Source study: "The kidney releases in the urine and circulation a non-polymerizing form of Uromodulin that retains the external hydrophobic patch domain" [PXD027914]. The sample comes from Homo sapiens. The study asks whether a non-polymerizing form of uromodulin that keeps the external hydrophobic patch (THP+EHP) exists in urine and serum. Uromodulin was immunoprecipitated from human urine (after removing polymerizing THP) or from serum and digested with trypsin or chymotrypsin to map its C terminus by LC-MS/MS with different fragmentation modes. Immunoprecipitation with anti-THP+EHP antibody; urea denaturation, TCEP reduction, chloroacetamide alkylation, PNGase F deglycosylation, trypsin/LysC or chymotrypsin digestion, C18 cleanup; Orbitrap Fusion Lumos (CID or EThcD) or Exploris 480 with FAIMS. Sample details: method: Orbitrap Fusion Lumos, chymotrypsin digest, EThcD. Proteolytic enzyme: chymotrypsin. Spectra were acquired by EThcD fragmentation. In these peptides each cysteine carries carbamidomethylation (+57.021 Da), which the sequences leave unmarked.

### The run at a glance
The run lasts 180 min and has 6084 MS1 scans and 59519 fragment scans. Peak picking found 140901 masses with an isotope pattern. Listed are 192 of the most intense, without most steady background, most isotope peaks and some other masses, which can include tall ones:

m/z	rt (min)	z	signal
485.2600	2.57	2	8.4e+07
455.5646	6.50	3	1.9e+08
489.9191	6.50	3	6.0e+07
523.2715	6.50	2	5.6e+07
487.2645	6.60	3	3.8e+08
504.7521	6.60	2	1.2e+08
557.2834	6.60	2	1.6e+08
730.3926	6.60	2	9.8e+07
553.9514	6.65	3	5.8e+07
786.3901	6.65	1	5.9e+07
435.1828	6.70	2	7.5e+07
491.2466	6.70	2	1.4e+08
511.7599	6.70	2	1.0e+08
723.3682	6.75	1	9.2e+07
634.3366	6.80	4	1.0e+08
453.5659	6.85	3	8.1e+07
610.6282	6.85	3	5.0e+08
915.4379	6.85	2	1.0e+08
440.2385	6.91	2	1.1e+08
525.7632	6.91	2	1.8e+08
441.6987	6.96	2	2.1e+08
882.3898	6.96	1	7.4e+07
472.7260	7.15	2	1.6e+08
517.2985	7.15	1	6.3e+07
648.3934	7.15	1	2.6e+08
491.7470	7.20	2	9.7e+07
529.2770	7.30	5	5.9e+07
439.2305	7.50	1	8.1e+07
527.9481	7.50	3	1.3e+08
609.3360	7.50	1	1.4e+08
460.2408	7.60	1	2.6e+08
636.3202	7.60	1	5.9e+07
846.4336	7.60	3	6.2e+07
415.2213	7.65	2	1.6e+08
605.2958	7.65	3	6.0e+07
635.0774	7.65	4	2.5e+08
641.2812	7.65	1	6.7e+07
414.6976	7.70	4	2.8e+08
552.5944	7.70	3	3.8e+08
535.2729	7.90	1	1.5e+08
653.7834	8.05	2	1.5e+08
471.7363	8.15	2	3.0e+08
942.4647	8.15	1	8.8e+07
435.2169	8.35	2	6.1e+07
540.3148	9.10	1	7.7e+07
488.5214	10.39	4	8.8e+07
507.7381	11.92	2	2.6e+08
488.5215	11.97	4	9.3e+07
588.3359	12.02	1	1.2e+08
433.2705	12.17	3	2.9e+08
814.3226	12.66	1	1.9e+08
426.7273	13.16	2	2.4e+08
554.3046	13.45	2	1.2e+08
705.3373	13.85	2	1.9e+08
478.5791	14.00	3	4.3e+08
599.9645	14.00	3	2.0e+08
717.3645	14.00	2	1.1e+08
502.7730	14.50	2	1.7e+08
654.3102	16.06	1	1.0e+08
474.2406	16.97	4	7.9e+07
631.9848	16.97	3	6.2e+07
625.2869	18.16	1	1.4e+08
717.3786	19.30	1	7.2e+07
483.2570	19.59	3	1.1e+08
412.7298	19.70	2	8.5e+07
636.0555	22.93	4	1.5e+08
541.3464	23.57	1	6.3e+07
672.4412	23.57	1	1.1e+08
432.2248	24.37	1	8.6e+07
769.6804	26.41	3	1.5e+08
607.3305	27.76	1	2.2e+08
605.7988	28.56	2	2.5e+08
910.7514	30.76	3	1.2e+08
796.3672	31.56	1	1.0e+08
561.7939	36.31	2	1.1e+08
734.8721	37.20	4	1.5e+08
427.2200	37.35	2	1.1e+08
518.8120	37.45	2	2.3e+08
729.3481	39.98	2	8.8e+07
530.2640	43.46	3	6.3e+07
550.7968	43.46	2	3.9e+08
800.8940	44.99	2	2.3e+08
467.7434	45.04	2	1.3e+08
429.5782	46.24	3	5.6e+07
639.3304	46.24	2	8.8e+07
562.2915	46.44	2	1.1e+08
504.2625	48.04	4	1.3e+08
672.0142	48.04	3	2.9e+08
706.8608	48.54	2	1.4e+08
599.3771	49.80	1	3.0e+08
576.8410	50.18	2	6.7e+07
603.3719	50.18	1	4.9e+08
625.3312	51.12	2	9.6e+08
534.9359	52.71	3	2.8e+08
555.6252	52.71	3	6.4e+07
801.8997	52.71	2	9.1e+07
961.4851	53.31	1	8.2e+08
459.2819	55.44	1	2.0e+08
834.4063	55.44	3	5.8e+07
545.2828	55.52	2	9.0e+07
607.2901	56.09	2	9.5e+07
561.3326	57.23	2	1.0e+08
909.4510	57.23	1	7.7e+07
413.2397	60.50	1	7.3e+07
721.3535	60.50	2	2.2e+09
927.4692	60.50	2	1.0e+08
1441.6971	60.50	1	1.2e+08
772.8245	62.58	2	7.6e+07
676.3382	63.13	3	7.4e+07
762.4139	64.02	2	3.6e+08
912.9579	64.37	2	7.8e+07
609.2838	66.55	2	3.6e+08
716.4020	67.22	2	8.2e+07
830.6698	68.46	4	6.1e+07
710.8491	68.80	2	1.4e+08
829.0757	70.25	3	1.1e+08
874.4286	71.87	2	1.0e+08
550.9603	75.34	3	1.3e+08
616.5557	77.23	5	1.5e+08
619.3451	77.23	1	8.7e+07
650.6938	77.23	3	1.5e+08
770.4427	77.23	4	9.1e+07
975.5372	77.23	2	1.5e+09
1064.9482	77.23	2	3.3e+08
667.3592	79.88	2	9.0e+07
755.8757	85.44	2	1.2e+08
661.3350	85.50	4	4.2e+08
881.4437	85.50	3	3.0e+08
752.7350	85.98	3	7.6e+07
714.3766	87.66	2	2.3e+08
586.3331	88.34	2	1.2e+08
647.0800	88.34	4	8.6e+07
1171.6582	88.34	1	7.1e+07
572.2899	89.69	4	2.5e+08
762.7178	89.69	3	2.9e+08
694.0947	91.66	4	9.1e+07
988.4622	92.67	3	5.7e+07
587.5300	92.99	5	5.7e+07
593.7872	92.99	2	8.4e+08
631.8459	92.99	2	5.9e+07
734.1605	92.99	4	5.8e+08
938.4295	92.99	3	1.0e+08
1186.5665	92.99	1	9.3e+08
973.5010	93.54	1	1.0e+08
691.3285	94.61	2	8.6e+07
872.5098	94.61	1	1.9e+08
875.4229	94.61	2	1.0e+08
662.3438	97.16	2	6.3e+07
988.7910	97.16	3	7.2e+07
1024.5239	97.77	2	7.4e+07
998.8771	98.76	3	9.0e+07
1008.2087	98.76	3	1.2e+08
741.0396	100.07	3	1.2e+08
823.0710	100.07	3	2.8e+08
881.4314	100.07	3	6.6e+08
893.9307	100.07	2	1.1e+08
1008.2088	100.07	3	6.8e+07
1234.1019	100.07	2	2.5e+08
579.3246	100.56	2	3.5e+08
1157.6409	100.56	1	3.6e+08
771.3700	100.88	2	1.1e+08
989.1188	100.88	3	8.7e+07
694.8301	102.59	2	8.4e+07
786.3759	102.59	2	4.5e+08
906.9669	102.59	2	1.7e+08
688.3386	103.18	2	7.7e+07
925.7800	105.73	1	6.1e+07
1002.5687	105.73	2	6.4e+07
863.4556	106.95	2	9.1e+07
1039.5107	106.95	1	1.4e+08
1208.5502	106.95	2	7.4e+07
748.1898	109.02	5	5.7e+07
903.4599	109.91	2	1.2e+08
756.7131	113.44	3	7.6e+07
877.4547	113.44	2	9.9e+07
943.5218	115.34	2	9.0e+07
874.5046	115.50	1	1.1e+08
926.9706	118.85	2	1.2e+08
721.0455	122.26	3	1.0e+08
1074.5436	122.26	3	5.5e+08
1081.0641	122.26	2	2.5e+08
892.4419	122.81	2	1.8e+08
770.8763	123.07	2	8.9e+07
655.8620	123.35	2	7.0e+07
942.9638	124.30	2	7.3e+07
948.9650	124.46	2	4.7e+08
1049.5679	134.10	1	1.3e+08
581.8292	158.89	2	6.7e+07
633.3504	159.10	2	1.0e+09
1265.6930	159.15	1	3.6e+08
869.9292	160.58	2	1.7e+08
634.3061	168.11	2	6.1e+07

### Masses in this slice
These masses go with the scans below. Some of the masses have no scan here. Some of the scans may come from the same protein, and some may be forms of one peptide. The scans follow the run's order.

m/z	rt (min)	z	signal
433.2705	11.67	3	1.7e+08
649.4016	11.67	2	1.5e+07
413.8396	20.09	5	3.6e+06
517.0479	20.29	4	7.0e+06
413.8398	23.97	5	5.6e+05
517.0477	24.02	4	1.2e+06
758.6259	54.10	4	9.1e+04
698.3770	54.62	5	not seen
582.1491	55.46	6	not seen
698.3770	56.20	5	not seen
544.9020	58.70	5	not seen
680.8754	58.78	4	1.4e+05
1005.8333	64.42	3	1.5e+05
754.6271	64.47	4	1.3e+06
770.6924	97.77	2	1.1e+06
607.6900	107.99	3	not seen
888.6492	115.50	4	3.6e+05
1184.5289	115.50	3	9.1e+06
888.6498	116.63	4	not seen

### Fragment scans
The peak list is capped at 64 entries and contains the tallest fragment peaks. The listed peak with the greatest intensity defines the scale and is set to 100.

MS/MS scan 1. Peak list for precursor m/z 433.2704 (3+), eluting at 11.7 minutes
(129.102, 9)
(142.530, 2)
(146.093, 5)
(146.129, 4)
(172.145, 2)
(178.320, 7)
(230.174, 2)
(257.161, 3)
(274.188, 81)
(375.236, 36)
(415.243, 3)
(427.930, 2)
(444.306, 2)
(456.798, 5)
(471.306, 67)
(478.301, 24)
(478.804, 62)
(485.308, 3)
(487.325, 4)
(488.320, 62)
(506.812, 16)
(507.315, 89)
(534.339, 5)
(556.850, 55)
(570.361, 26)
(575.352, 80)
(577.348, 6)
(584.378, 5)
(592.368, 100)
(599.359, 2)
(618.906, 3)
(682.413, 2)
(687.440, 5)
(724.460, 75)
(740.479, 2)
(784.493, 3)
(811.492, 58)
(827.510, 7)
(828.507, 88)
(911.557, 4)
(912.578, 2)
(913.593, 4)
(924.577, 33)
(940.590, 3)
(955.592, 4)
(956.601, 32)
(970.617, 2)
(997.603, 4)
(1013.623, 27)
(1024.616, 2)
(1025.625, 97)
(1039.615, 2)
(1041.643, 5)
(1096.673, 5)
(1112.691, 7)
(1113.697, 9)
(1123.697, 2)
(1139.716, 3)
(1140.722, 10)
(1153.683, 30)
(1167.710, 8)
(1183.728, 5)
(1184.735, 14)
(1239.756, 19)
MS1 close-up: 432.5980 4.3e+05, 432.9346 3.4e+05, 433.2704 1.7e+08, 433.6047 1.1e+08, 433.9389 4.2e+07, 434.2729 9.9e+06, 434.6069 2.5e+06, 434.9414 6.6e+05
Assignments: 146.129 c1 | 257.161 b2 | 274.188 c2 | 375.236 c3 | 471.306 z5 | 478.804 c8 2+ | 487.325 y5 | 488.320 c4 | 507.315 c9 2+ | 556.850 c10 2+ | 575.352 c5 | 577.348 z11 2+ | 584.378 y6 | 592.368 c11 2+ | 724.460 z7 | 740.479 y7 | 827.510 y8 | 828.507 c7 | 924.577 z9 | 940.590 y9 | 955.592 c8-H | 956.601 c8 | 1013.623 c9 | 1024.616 y10-NH3 | 1025.625 z10 | 1041.643 y10 | 1112.691 c10 | 1113.697 c10 M+1 | 1153.683 z11 | 1183.728 c11
Top hit: KQTISRPKGVAL (99%)

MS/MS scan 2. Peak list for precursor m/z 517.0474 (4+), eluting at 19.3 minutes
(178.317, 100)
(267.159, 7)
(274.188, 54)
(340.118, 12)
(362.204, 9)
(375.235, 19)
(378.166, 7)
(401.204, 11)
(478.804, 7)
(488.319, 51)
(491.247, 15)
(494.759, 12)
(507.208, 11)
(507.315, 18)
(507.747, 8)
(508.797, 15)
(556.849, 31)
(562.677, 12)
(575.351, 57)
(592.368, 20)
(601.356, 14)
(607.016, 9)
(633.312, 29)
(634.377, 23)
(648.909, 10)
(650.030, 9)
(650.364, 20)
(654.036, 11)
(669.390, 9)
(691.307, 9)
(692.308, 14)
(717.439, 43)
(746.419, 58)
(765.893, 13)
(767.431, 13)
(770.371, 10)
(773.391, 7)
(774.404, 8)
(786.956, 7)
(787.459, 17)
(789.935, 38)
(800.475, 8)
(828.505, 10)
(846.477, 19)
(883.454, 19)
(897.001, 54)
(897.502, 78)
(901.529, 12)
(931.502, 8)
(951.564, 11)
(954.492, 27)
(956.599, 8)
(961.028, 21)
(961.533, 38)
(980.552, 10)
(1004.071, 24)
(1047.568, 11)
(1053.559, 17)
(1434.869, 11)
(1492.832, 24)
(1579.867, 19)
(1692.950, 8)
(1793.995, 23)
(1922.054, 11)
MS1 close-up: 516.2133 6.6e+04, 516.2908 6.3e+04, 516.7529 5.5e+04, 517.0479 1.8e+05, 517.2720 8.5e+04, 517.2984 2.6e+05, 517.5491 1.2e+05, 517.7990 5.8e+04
Relative to scan 1, this peptide measures about 767.37 Da heavier. Shared peaks include scan 1's c4, c5, c7, c8, c8 2+, c9 2+, c10 2+ and c11 2+. Moved by the same mass, divided by the ion's charge: scan 1's z11 2+ to 961.028 (z17 2+ here).
Assignments: 274.188 c2 | 375.235 c3 | 378.166 y3-H2O | 478.804 c8 2+ | 488.319 c4 | 507.315 c9 2+ | 556.849 c10 2+ | 575.351 c5 | 592.368 c11 2+ | 601.356 c16 3+ | 633.312 z5 | 634.377 c17 3+ | 648.909 c12 2+ | 717.439 c13 2+ | 746.419 z13 2+ | 770.371 z6 | 789.935 z14 2+ | 828.505 c7 | 846.477 z15 2+ | 883.454 z7 | 897.001 z16 2+ | 897.502 z16 2+ M+1 | 901.529 c16 2+ | 954.492 z8 | 956.599 c8 | 961.028 z17 2+ | 961.533 z17 2+ M+1 | 1053.559 z9 | 1492.832 z13+H | 1579.867 z14+H | 1692.950 z15+H | 1793.995 z16+H | 1922.054 z17+H
Top hit: KQTISRPKGVALHRPDVY (99%)

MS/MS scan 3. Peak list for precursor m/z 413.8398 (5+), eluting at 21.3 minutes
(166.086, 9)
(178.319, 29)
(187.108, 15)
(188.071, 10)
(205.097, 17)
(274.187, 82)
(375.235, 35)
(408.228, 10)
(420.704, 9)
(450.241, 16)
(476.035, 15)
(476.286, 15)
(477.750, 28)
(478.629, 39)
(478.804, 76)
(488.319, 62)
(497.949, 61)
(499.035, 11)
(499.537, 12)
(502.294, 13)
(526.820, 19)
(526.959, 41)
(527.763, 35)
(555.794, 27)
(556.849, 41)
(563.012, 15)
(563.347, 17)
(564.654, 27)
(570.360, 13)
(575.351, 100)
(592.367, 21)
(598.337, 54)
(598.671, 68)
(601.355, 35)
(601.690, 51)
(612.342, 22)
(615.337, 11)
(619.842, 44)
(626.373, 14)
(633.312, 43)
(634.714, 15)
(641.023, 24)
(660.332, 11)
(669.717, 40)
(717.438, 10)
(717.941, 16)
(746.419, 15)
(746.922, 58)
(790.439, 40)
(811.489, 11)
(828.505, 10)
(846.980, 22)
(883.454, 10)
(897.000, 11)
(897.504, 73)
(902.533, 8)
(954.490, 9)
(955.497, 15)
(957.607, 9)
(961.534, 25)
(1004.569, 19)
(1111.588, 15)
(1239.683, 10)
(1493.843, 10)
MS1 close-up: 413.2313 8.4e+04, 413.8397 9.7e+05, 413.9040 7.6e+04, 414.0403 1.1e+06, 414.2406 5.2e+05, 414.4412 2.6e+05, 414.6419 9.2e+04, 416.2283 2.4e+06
The same neutral mass as scan 2, in a different charge state, but 2 min later. The peaks in common include scan 2's c11 2+, c13 2+, c16 3+, z5, z7, z8, z13 2+ and z16 2+.
Assignments: 274.187 c2 | 375.235 c3 | 450.241 y7 2+ | 477.750 z8 2+ | 478.629 c13 3+ | 478.804 c8 2+ | 488.319 c4 | 497.949 z13 3+ | 526.959 z14 3+ | 555.794 z10 2+ | 556.849 c10 2+ | 563.012 c15 3+ | 563.347 c15 3+ M+1 | 564.654 z15 3+ | 575.351 c5 | 592.367 c11 2+ | 598.337 z16 3+ | 598.671 z16 3+ M+1 | 601.355 c16 3+ | 601.690 c16 3+ M+1 | 619.842 z11 2+ | 633.312 z5 | 641.023 z17 3+ | 717.438 c13 2+ | 717.941 c13 2+ M+1 | 746.419 z13 2+ | 828.505 c7 | 883.454 z7 | 897.000 z16 2+ | 954.490 z8 | 955.497 z8+H | 1111.588 z10+H | 1239.683 z11+H
Top hit: KQTISRPKGVALHRPDVY (99%)

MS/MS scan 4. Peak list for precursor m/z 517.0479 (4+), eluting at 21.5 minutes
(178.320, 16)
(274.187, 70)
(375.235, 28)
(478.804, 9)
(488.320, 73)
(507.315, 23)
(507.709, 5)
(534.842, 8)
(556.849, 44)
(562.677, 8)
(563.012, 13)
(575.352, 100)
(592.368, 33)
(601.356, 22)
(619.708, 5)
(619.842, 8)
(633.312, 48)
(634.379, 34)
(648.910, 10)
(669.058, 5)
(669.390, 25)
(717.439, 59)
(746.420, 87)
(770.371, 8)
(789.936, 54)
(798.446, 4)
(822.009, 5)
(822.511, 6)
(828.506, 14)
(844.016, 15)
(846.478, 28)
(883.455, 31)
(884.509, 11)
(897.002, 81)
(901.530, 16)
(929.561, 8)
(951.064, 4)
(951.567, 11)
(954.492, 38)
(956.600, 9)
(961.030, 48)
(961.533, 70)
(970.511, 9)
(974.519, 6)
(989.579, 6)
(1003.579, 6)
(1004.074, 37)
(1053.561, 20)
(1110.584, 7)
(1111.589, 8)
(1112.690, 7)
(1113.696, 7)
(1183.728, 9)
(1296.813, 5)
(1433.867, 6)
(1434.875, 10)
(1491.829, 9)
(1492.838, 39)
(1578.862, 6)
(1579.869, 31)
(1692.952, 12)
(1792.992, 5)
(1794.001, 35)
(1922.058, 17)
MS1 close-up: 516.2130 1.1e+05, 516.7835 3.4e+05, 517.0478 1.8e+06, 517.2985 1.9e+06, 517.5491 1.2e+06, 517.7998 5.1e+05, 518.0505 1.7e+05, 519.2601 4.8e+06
Same neutral mass as scan 3, at another charge and at about the same time. The peaks in common include scan 3's c15 3+, c16 3+, z5, z7, z8, z11 2+, z13 2+ and z16 2+.
Assignments: 274.187 c2 | 375.235 c3 | 478.804 c8 2+ | 488.320 c4 | 507.315 c9 2+ | 556.849 c10 2+ | 563.012 c15 3+ | 575.352 c5 | 592.368 c11 2+ | 601.356 c16 3+ | 619.842 z11 2+ | 633.312 z5 | 634.379 c17 3+ | 648.910 c12 2+ | 717.439 c13 2+ | 746.420 z13 2+ | 770.371 z6 | 789.936 z14 2+ | 828.506 c7 | 844.016 c15 2+ | 846.478 z15 2+ | 883.455 z7 | 884.509 b16-NH3 2+ | 897.002 z16 2+ | 901.530 c16 2+ | 951.064 c17 2+ | 954.492 z8 | 956.600 c8 | 961.030 z17 2+ | 961.533 z17 2+ M+1 | 970.511 y8 | 1053.561 z9 | 1110.584 z10 | 1111.589 z10+H | 1112.690 c10 | 1113.696 c10 M+1 | 1183.728 c11 | 1296.813 c12 | 1433.867 c13 | 1434.875 c13 M+1 | 1491.829 z13 | 1492.838 z13+H | 1578.862 z14 | 1579.869 z14+H | 1692.952 z15+H | 1792.992 z16 | 1794.001 z16+H | 1922.058 z17+H
Top hit: KQTISRPKGVALHRPDVY (99%)

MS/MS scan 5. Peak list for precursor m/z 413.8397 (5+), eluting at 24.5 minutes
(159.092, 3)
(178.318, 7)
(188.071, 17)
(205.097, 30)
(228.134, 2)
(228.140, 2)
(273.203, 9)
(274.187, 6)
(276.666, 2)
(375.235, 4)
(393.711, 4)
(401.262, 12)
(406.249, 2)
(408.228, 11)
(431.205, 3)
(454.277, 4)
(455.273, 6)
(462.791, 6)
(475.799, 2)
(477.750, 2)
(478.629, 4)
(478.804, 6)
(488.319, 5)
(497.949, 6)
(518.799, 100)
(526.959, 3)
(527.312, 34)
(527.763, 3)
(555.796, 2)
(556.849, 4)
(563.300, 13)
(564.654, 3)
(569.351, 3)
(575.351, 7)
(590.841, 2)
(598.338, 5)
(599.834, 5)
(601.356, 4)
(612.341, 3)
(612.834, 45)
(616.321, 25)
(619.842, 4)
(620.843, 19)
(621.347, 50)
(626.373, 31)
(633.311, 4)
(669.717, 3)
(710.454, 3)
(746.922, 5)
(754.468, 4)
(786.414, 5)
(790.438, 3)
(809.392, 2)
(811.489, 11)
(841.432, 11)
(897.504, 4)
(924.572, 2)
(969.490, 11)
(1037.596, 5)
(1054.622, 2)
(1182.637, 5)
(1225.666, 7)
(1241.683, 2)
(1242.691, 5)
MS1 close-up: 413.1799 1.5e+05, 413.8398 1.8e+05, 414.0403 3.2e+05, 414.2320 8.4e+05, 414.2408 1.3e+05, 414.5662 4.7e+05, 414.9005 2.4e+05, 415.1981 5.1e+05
Same neutral mass as scan 4, in a different charge state, but 3 min later. The peaks in common include that scan's c3, c4, c5, c8 2+, c10 2+, c16 3+, z5 and z11 2+.
Assignments: 274.187 c2 | 375.235 c3 | 477.750 z8 2+ | 478.629 c13 3+ | 478.804 c8 2+ | 488.319 c4 | 497.949 z13 3+ | 526.959 z14 3+ | 555.796 z10 2+ | 556.849 c10 2+ | 564.654 z15 3+ | 575.351 c5 | 598.338 z16 3+ | 601.356 c16 3+ | 619.842 z11 2+ | 633.311 z5
Top hit: KQTISRPKGVALHRPDVY (90%)

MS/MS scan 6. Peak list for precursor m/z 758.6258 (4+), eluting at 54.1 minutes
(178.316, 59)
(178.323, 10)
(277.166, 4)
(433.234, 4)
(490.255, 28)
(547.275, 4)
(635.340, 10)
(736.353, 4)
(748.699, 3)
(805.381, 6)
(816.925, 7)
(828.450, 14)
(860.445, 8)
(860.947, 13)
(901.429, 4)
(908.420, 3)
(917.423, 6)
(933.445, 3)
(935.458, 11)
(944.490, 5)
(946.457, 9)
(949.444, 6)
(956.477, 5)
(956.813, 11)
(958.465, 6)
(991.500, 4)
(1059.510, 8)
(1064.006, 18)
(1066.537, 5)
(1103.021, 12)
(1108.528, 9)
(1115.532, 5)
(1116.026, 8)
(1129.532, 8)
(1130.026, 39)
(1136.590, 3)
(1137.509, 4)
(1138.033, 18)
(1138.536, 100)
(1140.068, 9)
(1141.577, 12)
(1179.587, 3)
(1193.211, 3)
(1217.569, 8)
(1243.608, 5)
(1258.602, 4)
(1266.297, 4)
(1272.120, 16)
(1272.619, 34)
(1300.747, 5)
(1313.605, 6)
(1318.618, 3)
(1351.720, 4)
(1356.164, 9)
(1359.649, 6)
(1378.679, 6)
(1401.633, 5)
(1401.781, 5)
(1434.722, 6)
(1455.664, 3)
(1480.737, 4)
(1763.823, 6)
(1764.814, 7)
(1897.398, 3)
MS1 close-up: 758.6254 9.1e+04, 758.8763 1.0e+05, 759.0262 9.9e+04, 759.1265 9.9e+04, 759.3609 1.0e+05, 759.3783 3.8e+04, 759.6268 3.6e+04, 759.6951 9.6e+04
Assignments: 433.234 c3 | 490.255 c4 | 547.275 z5 | 635.340 c11 2+ | 748.699 b20 3+ | 816.925 c14 2+ | 828.450 c7 | 860.445 c15 2+ | 860.947 c15 2+ M+1 | 901.429 z8 | 944.490 c17 2+ | 946.457 z17 2+ | 956.477 c26 3+ | 956.813 c26 3+ M+1 | 1059.510 z19 2+ | 1066.537 c19 2+ | 1103.021 z20 2+ | 1141.577 c10 | 1179.587 c21 2+ | 1243.608 c22 2+ | 1258.602 y11 | 1272.120 z23 2+ | 1272.619 z23 2+ M+1 | 1313.605 z12 | 1356.164 c25 2+ | 1378.679 z25 2+ | 1763.823 z16 | 1764.814 z16+H
Top hit: MQRGQPLSPEKYVTSAPM[Oxidation]PEPQAPGRY (98%)

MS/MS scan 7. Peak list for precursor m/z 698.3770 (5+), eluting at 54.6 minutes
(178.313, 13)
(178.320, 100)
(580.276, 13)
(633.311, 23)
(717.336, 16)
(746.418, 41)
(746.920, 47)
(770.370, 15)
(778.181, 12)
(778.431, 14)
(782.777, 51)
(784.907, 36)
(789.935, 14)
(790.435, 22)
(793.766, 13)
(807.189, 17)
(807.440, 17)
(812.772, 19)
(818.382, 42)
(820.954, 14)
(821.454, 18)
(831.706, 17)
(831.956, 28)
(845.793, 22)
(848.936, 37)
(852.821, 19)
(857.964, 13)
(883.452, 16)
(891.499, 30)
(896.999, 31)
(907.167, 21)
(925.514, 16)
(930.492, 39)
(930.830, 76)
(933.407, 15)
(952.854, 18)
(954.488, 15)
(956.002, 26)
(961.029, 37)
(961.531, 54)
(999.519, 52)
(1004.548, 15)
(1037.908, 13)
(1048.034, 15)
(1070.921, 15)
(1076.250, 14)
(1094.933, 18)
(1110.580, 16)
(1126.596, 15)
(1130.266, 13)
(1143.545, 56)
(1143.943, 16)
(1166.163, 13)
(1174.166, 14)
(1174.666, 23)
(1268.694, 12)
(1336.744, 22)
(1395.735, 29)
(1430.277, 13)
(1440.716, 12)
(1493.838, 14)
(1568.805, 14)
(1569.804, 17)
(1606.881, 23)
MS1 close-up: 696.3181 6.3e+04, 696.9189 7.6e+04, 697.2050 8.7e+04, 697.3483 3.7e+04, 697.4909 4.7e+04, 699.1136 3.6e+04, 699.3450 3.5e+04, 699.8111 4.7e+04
Compared with scan 3, the neutral mass is about 1422.69 Da heavier. Shared peaks include that scan's z5, z7, z8, z13 2+ and z16 2+. Shifted by that mass, divided by the ion's charge: that scan's c13 3+ to 952.854 (c26 3+ here).
Assignments: 580.276 c5 | 633.311 z5 | 717.336 c6 | 746.418 z13 2+ | 746.920 z13 2+ M+1 | 770.370 z6 | 782.777 z21 3+ | 784.907 c14 2+ | 789.935 z14 2+ | 790.435 z14 2+ M+1 | 793.766 c21 3+ | 812.772 c22 3+ | 818.382 c7 | 845.793 c23 3+ | 848.936 c15 2+ | 852.821 z23 3+ | 883.452 z7 | 896.999 z16 2+ | 907.167 c25 3+ | 933.407 c8 | 952.854 c26 3+ | 954.488 z8 | 956.002 c17 2+ | 961.029 z17 2+ | 961.531 z17 2+ M+1 | 999.519 c18 2+ | 1070.921 z29 3+ | 1076.250 y29 3+ | 1110.580 z10 | 1126.596 y10 | 1143.545 c10 | 1336.744 z12+H | 1440.716 c13 | 1568.805 c14 | 1569.804 c14 M+1
Top hit: TCTVTHTDLPSPLKQTISRPKGVALHRPDVY (99%)

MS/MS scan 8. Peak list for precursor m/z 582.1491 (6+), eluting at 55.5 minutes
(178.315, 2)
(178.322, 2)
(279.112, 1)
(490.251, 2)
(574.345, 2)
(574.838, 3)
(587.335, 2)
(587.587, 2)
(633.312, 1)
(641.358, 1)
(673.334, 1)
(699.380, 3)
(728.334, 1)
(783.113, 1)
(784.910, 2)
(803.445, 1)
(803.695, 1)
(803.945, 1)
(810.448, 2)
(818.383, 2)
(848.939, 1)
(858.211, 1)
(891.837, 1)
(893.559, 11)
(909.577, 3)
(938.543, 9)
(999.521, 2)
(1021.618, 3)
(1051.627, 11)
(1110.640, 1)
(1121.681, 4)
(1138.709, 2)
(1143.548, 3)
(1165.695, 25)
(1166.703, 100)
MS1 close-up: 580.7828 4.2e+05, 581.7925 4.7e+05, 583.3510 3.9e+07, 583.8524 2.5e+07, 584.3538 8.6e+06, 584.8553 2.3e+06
The same neutral mass as scan 7, in a different charge state. The peaks in common include scan 7's c7, c10, c14 2+, c15 2+, c18 2+ and z5.
Assignments: 279.112 c2 | 633.312 z5 | 784.910 c14 2+ | 818.383 c7 | 848.939 c15 2+ | 999.521 c18 2+ | 1143.548 c10
Top hit: TCTVTHTDLPSPLKQTISRPKGVALHRPDVY (60%); or none of these (40%)

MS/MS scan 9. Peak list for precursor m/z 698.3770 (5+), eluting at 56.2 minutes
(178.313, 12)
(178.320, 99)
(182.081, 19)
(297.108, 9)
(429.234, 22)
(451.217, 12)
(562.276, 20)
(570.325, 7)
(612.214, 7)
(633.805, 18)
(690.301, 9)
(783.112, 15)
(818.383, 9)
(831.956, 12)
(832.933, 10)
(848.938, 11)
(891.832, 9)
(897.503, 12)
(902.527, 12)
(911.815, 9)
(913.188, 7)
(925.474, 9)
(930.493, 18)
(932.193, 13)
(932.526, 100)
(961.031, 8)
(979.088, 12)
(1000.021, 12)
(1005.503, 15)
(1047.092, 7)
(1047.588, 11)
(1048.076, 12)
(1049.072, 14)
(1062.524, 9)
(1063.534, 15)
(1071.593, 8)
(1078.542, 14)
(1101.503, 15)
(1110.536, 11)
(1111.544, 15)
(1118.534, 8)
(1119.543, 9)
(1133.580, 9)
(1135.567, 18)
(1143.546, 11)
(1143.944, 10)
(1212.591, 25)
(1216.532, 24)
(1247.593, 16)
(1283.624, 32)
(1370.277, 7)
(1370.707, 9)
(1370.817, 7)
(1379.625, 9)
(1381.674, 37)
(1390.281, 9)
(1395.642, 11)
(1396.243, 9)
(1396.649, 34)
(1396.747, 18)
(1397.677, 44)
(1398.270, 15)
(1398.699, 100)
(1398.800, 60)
Same precursor as scan 7, but 2 min later. The peaks in common include that scan's c7, c10, c15 2+ and z17 2+.
Assignments: 182.081 y1 | 818.383 c7 | 848.938 c15 2+ | 961.031 z17 2+ | 1143.546 c10
Top hit: TCTVTHTDLPSPLKQTISRPKGVALHRPDVY (60%); or none of these (40%)

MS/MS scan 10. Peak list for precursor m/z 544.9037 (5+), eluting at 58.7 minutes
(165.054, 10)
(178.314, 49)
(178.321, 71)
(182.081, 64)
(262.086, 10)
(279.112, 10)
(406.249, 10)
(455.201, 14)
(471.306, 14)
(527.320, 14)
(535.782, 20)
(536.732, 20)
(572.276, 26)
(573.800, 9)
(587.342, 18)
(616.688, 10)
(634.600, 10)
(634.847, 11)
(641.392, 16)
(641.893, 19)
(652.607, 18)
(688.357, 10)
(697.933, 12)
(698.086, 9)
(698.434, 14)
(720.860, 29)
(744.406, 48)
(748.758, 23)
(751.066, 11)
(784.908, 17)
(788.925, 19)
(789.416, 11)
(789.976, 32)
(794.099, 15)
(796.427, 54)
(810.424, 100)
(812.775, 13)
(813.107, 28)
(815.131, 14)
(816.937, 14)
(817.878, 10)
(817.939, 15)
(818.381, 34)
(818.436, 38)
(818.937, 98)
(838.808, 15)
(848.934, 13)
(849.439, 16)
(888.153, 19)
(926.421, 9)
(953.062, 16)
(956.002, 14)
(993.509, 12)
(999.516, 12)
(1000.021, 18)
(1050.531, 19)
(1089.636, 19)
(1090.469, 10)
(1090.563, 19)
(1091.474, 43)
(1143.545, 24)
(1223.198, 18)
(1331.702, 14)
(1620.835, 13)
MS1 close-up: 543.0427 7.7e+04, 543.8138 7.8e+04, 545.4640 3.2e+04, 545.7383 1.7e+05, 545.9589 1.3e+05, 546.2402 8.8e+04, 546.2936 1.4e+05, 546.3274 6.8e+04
Relative to scan 7, the neutral mass is about 767.37 Da lighter. Recurring here: scan 7's c7, c10, c14 2+, c15 2+, c17 2+, c18 2+ and c22 3+. Shifted by that mass, divided by the ion's charge: that scan's z14 2+ to 406.249 (z8 2+ here), z29 3+ to 815.131 (z23 3+ here).
Assignments: 262.086 b2 | 279.112 c2 | 406.249 z8 2+ | 471.306 z5 | 572.276 c10 2+ | 641.392 z12 2+ | 641.893 z12 2+ M+1 | 697.933 z13 2+ | 698.434 z13 2+ M+1 | 720.860 c13 2+ | 751.066 c20 3+ | 784.908 c14 2+ | 789.976 z15 2+ | 812.775 c22 3+ | 813.107 c22 3+ M+1 | 815.131 z23 3+ | 818.381 c7 | 848.934 c15 2+ | 849.439 c15 2+ M+1 | 956.002 c17 2+ | 999.516 c18 2+ | 1000.021 c18 2+ M+1 | 1143.545 c10
Top hit: TCTVTHTDLPSPLKQTISRPKGVAL (90%)

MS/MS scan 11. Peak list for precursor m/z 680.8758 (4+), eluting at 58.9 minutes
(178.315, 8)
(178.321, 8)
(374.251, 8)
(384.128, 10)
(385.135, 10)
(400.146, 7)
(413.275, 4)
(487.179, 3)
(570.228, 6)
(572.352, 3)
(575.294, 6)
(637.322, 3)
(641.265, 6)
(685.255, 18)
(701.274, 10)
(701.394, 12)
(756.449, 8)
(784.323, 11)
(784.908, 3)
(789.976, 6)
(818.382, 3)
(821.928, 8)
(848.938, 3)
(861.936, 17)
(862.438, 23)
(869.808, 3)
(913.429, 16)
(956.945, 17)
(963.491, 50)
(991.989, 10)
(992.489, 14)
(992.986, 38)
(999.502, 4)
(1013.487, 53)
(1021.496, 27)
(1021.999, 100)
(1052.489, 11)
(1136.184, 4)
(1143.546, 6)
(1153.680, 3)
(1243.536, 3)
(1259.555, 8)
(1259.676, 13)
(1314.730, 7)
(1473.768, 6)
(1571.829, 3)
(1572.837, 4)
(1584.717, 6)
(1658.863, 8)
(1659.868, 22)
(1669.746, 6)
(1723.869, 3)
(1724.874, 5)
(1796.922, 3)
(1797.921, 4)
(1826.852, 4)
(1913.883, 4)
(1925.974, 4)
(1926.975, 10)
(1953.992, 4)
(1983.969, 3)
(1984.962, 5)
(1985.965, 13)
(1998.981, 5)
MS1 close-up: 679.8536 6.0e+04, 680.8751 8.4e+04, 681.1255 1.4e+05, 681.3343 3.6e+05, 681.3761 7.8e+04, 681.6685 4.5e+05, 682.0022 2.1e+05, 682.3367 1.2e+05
Same neutral mass as scan 10, in a different charge state and at about the same time. Shared peaks include scan 10's c7, c10, c14 2+, c15 2+ and z15 2+.
Assignments: 784.908 c14 2+ | 789.976 z15 2+ | 818.382 c7 | 848.938 c15 2+ | 1143.546 c10 | 1153.680 z11 | 1259.676 b23 2+ | 1797.921 c16
Top hit: TCTVTHTDLPSPLKQTISRPKGVAL (90%)

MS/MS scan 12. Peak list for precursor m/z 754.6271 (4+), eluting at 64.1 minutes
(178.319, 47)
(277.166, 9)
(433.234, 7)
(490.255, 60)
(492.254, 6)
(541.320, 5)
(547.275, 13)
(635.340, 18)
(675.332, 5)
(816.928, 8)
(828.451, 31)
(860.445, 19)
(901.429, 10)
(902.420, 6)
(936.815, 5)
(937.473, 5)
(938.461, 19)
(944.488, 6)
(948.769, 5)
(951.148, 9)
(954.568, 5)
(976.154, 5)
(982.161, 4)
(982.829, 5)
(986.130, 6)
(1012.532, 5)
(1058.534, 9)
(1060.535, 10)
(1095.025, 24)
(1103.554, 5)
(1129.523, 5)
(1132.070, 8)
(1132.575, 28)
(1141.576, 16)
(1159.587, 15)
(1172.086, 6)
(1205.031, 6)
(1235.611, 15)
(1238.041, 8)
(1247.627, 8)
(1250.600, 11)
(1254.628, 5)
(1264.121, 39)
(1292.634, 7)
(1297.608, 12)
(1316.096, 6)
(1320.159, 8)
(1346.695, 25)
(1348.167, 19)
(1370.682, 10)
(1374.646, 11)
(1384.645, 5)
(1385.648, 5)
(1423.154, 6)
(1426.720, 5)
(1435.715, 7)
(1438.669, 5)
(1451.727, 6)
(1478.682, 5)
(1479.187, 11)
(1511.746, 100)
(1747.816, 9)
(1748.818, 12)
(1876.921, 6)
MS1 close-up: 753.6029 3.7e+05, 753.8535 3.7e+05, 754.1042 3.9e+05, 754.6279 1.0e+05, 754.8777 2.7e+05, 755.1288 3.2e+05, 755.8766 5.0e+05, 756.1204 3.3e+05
Relative to scan 6, this peptide measures about 15.99 Da lighter. Recurring here: scan 6's c7, c10, c11 2+, c14 2+, c15 2+, c17 2+, z5 and z8. Moved by the same mass, divided by the ion's charge: that scan's c19 2+ to 1058.534, c22 2+ to 1235.611, c25 2+ to 1348.167, c26 3+ to 951.148, z12 to 1297.608.
Assignments: 433.234 c3 | 490.255 c4 | 492.254 y4 | 547.275 z5 | 635.340 c11 2+ | 675.332 z6 | 816.928 c14 2+ | 828.451 c7 | 860.445 c15 2+ | 901.429 z8 | 937.473 y17-H2O 2+ | 938.461 z17 2+ | 944.488 c17 2+ | 951.148 c26 3+ | 1012.532 c9 | 1058.534 c19 2+ | 1095.025 z20 2+ | 1129.523 z10 | 1141.576 c10 | 1235.611 c22 2+ | 1264.121 z23 2+ | 1292.634 z24 2+ | 1297.608 z12 | 1348.167 c25 2+ | 1370.682 z25 2+ | 1384.645 z13 | 1385.648 z13+H | 1747.816 z16 | 1748.818 z16+H | 1876.921 z17+H
Top hit: MQRGQPLSPEKYVTSAPMPEPQAPGRY (99%)

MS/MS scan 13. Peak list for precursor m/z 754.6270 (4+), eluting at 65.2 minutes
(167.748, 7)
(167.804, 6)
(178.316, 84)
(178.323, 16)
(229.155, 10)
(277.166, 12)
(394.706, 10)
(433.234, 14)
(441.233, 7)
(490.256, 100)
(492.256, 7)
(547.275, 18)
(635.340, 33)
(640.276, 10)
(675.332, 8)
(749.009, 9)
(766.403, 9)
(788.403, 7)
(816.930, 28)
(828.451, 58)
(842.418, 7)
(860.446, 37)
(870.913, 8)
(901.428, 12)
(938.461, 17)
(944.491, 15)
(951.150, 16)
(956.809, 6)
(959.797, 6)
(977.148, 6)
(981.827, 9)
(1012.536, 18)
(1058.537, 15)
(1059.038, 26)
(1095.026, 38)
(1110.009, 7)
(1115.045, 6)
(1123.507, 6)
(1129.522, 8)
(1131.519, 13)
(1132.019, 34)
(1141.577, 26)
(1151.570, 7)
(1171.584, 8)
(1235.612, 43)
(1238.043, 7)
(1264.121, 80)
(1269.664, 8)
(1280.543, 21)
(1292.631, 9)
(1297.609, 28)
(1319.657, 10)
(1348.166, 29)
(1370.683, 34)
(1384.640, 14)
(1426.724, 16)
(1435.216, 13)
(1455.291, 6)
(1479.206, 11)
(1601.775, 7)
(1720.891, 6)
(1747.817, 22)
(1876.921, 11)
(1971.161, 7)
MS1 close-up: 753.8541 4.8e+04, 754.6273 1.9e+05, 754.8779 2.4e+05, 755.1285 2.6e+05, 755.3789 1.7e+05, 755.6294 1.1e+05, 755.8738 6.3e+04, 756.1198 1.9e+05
The same precursor as scan 12. The peaks in common include scan 12's z12, z13, z16, z17 2+, z20 2+, z23 2+, z24 2+ and z25 2+.
Assignments: 394.706 y7 2+ | 433.234 c3 | 490.256 c4 | 492.256 y4 | 547.275 z5 | 635.340 c11 2+ | 675.332 z6 | 766.403 c13 2+ | 788.403 y7 | 816.930 c14 2+ | 828.451 c7 | 860.446 c15 2+ | 901.428 z8 | 938.461 z17 2+ | 944.491 c17 2+ | 951.150 c26 3+ | 956.809 z26 3+ | 1012.536 c9 | 1058.537 c19 2+ | 1059.038 c19 2+ M+1 | 1095.026 z20 2+ | 1129.522 z10 | 1141.577 c10 | 1151.570 z21 2+ | 1171.584 c21 2+ | 1235.612 c22 2+ | 1264.121 z23 2+ | 1269.664 c11 | 1292.631 z24 2+ | 1297.609 z12 | 1319.657 c24 2+ | 1348.166 c25 2+ | 1370.683 z25 2+ | 1384.640 z13 | 1747.817 z16 | 1876.921 z17+H
Top hit: MQRGQPLSPEKYVTSAPMPEPQAPGRY (99%)

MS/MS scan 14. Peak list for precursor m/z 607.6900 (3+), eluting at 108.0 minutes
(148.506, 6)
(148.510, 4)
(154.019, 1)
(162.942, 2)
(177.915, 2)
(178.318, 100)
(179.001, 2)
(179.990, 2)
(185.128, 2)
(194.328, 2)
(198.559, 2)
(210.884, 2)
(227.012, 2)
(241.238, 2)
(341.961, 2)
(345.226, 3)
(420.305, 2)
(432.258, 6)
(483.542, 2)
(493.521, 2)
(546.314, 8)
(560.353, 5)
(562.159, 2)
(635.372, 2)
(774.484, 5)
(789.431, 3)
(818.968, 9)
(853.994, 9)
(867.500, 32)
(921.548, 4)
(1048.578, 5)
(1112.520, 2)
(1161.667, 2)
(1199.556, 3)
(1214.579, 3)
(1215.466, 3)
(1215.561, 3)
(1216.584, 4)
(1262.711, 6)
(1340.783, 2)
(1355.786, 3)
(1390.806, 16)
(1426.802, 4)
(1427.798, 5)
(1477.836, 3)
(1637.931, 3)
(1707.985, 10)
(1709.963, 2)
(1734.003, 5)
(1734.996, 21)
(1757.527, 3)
Assignments: 185.128 b2 | 345.226 z3 | 432.258 z4 | 546.314 y15 3+ | 560.353 z5 | 774.484 z7 | 818.968 y15 2+ | 853.994 c16 2+ | 867.500 z16 2+ | 921.548 z8 | 1048.578 c10 | 1161.667 c11 | 1262.711 c12 | 1340.783 z12+H | 1355.786 y12 | 1390.806 c13 | 1426.802 z13 | 1427.798 z13 M+1 | 1477.836 c14 | 1734.003 z16 | 1734.996 z16+H
Top hit: AIPPSFASIFLTKSTKL (99%)

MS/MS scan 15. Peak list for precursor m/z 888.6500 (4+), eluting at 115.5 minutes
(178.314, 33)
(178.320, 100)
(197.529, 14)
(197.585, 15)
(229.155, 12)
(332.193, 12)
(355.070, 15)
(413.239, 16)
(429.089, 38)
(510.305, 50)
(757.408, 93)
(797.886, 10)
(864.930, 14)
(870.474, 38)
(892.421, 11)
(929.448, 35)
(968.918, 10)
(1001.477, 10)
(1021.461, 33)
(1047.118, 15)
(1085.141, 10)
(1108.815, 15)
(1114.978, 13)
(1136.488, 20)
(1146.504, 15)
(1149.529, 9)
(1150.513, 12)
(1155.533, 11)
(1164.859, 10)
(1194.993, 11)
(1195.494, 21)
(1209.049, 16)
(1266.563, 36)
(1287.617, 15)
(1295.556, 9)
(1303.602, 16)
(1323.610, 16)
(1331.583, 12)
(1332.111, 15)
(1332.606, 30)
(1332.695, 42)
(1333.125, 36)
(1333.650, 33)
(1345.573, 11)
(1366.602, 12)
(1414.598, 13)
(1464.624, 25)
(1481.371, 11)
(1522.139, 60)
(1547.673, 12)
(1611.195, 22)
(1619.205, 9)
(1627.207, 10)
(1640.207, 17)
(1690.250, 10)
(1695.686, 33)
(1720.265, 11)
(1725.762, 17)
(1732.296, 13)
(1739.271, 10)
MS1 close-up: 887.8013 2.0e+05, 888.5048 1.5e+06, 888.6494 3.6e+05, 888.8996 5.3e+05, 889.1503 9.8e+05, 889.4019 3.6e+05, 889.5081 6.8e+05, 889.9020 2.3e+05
Assignments: 229.155 y2 | 332.193 c4 | 413.239 y4 | 510.305 z5 | 864.930 z15 2+ | 892.421 c9 | 929.448 z16 2+ | 1001.477 z18 2+ | 1021.461 c10 | 1047.118 b28 3+ | 1085.141 c29 3+ | 1114.978 c20 2+ | 1136.488 c11 | 1146.504 c31 3+ | 1194.993 c21 2+ | 1195.494 c21 2+ M+1 | 1209.049 z21 2+ | 1266.563 z22 2+ | 1345.573 c24 2+ | 1464.624 c26 2+ | 1522.139 c27 2+ | 1611.195 z28 2+ | 1619.205 y28 2+ | 1627.207 c29 2+ | 1695.686 c16
Top hit: SAVGEASICEDDWNSGERFTCTVTHTDLPSPL (99%)

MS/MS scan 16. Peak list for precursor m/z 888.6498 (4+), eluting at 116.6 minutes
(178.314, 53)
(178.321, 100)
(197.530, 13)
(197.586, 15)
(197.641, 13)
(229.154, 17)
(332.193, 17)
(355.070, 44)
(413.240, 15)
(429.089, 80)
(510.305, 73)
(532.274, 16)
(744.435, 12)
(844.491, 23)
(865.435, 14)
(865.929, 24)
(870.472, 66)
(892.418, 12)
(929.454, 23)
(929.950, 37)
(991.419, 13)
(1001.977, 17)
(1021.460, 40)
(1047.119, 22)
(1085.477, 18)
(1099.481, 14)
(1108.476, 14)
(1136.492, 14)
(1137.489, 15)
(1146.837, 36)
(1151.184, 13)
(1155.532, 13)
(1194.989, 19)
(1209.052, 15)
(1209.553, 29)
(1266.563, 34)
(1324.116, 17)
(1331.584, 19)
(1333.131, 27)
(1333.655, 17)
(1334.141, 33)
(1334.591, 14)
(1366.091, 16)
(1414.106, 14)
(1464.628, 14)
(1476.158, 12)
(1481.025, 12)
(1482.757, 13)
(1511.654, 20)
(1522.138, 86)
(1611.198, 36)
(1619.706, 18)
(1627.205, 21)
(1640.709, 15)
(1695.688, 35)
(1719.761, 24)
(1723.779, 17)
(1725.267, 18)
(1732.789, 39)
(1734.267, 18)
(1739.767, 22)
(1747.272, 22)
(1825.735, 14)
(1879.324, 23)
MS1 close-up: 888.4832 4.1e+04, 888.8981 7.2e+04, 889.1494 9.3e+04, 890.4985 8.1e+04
The same precursor as scan 15. Recurring here: that scan's c29 2+, y2, y4, z5, z16 2+, z21 2+, z22 2+ and z28 2+.
Assignments: 229.154 y2 | 332.193 c4 | 413.240 y4 | 510.305 z5 | 532.274 c6 | 892.418 c9 | 929.454 z16 2+ | 929.950 z16 2+ M+1 | 1021.460 c10 | 1047.119 b28 3+ | 1108.476 b30 3+ | 1136.492 c11 | 1137.489 c11 M+1 | 1194.989 c21 2+ | 1209.052 z21 2+ | 1209.553 z21 2+ M+1 | 1266.563 z22 2+ | 1414.106 c25 2+ | 1464.628 c26 2+ | 1522.138 c27 2+ | 1611.198 z28 2+ | 1627.205 c29 2+ | 1695.688 c16 | 1723.779 y31-H2O 2+ | 1732.789 y31 2+
Top hit: SAVGEASICEDDWNSGERFTCTVTHTDLPSPL (90%)

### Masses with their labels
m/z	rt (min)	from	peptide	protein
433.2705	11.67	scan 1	KQTISRPKGVAL	IGHM (or a close relative)
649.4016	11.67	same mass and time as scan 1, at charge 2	KQTISRPKGVAL	IGHM (or a close relative)
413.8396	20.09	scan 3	KQTISRPKGVALHRPDVY	IGHM (or a close relative)
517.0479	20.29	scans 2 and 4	KQTISRPKGVALHRPDVY	IGHM (or a close relative)
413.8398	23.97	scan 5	KQTISRPKGVALHRPDVY	IGHM (or a close relative)
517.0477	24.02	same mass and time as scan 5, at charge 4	KQTISRPKGVALHRPDVY	IGHM (or a close relative)
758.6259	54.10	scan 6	MQRGQPLSPEKYVTSAPM[Oxidation]PEPQAPGRY	IGHM
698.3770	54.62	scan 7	TCTVTHTDLPSPLKQTISRPKGVALHRPDVY	IGHM (or a close relative)
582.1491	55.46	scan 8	TCTVTHTDLPSPLKQTISRPKGVALHRPDVY (uncertain)	IGHM (or a close relative), if the peptide is right
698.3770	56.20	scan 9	TCTVTHTDLPSPLKQTISRPKGVALHRPDVY (uncertain)	IGHM (or a close relative), if the peptide is right
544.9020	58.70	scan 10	TCTVTHTDLPSPLKQTISRPKGVAL	IGHM (or a close relative)
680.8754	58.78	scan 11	TCTVTHTDLPSPLKQTISRPKGVAL	IGHM (or a close relative)
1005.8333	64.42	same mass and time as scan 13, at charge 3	MQRGQPLSPEKYVTSAPMPEPQAPGRY	IGHM
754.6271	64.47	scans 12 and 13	MQRGQPLSPEKYVTSAPMPEPQAPGRY	IGHM
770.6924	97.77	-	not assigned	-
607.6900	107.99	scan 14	AIPPSFASIFLTKSTKL	IGHM (or a close relative)
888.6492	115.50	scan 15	SAVGEASICEDDWNSGERFTCTVTHTDLPSPL	IGHM
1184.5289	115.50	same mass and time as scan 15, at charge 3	SAVGEASICEDDWNSGERFTCTVTHTDLPSPL	IGHM
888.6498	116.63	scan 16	SAVGEASICEDDWNSGERFTCTVTHTDLPSPL	IGHM

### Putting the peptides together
- Scans 1, 2, 3, 4, 5, 6, 7, 10, 11, 12, 13, 14, 15 and 16: 7 peptides of Immunoglobulin heavy constant mu (IGHM, P01871). These scans cover residues 226-242, 283-332 and 366-392 of its 474 residues. 5 of the peptides could also come from a close relative. Scans 8 and 9 may belong here too.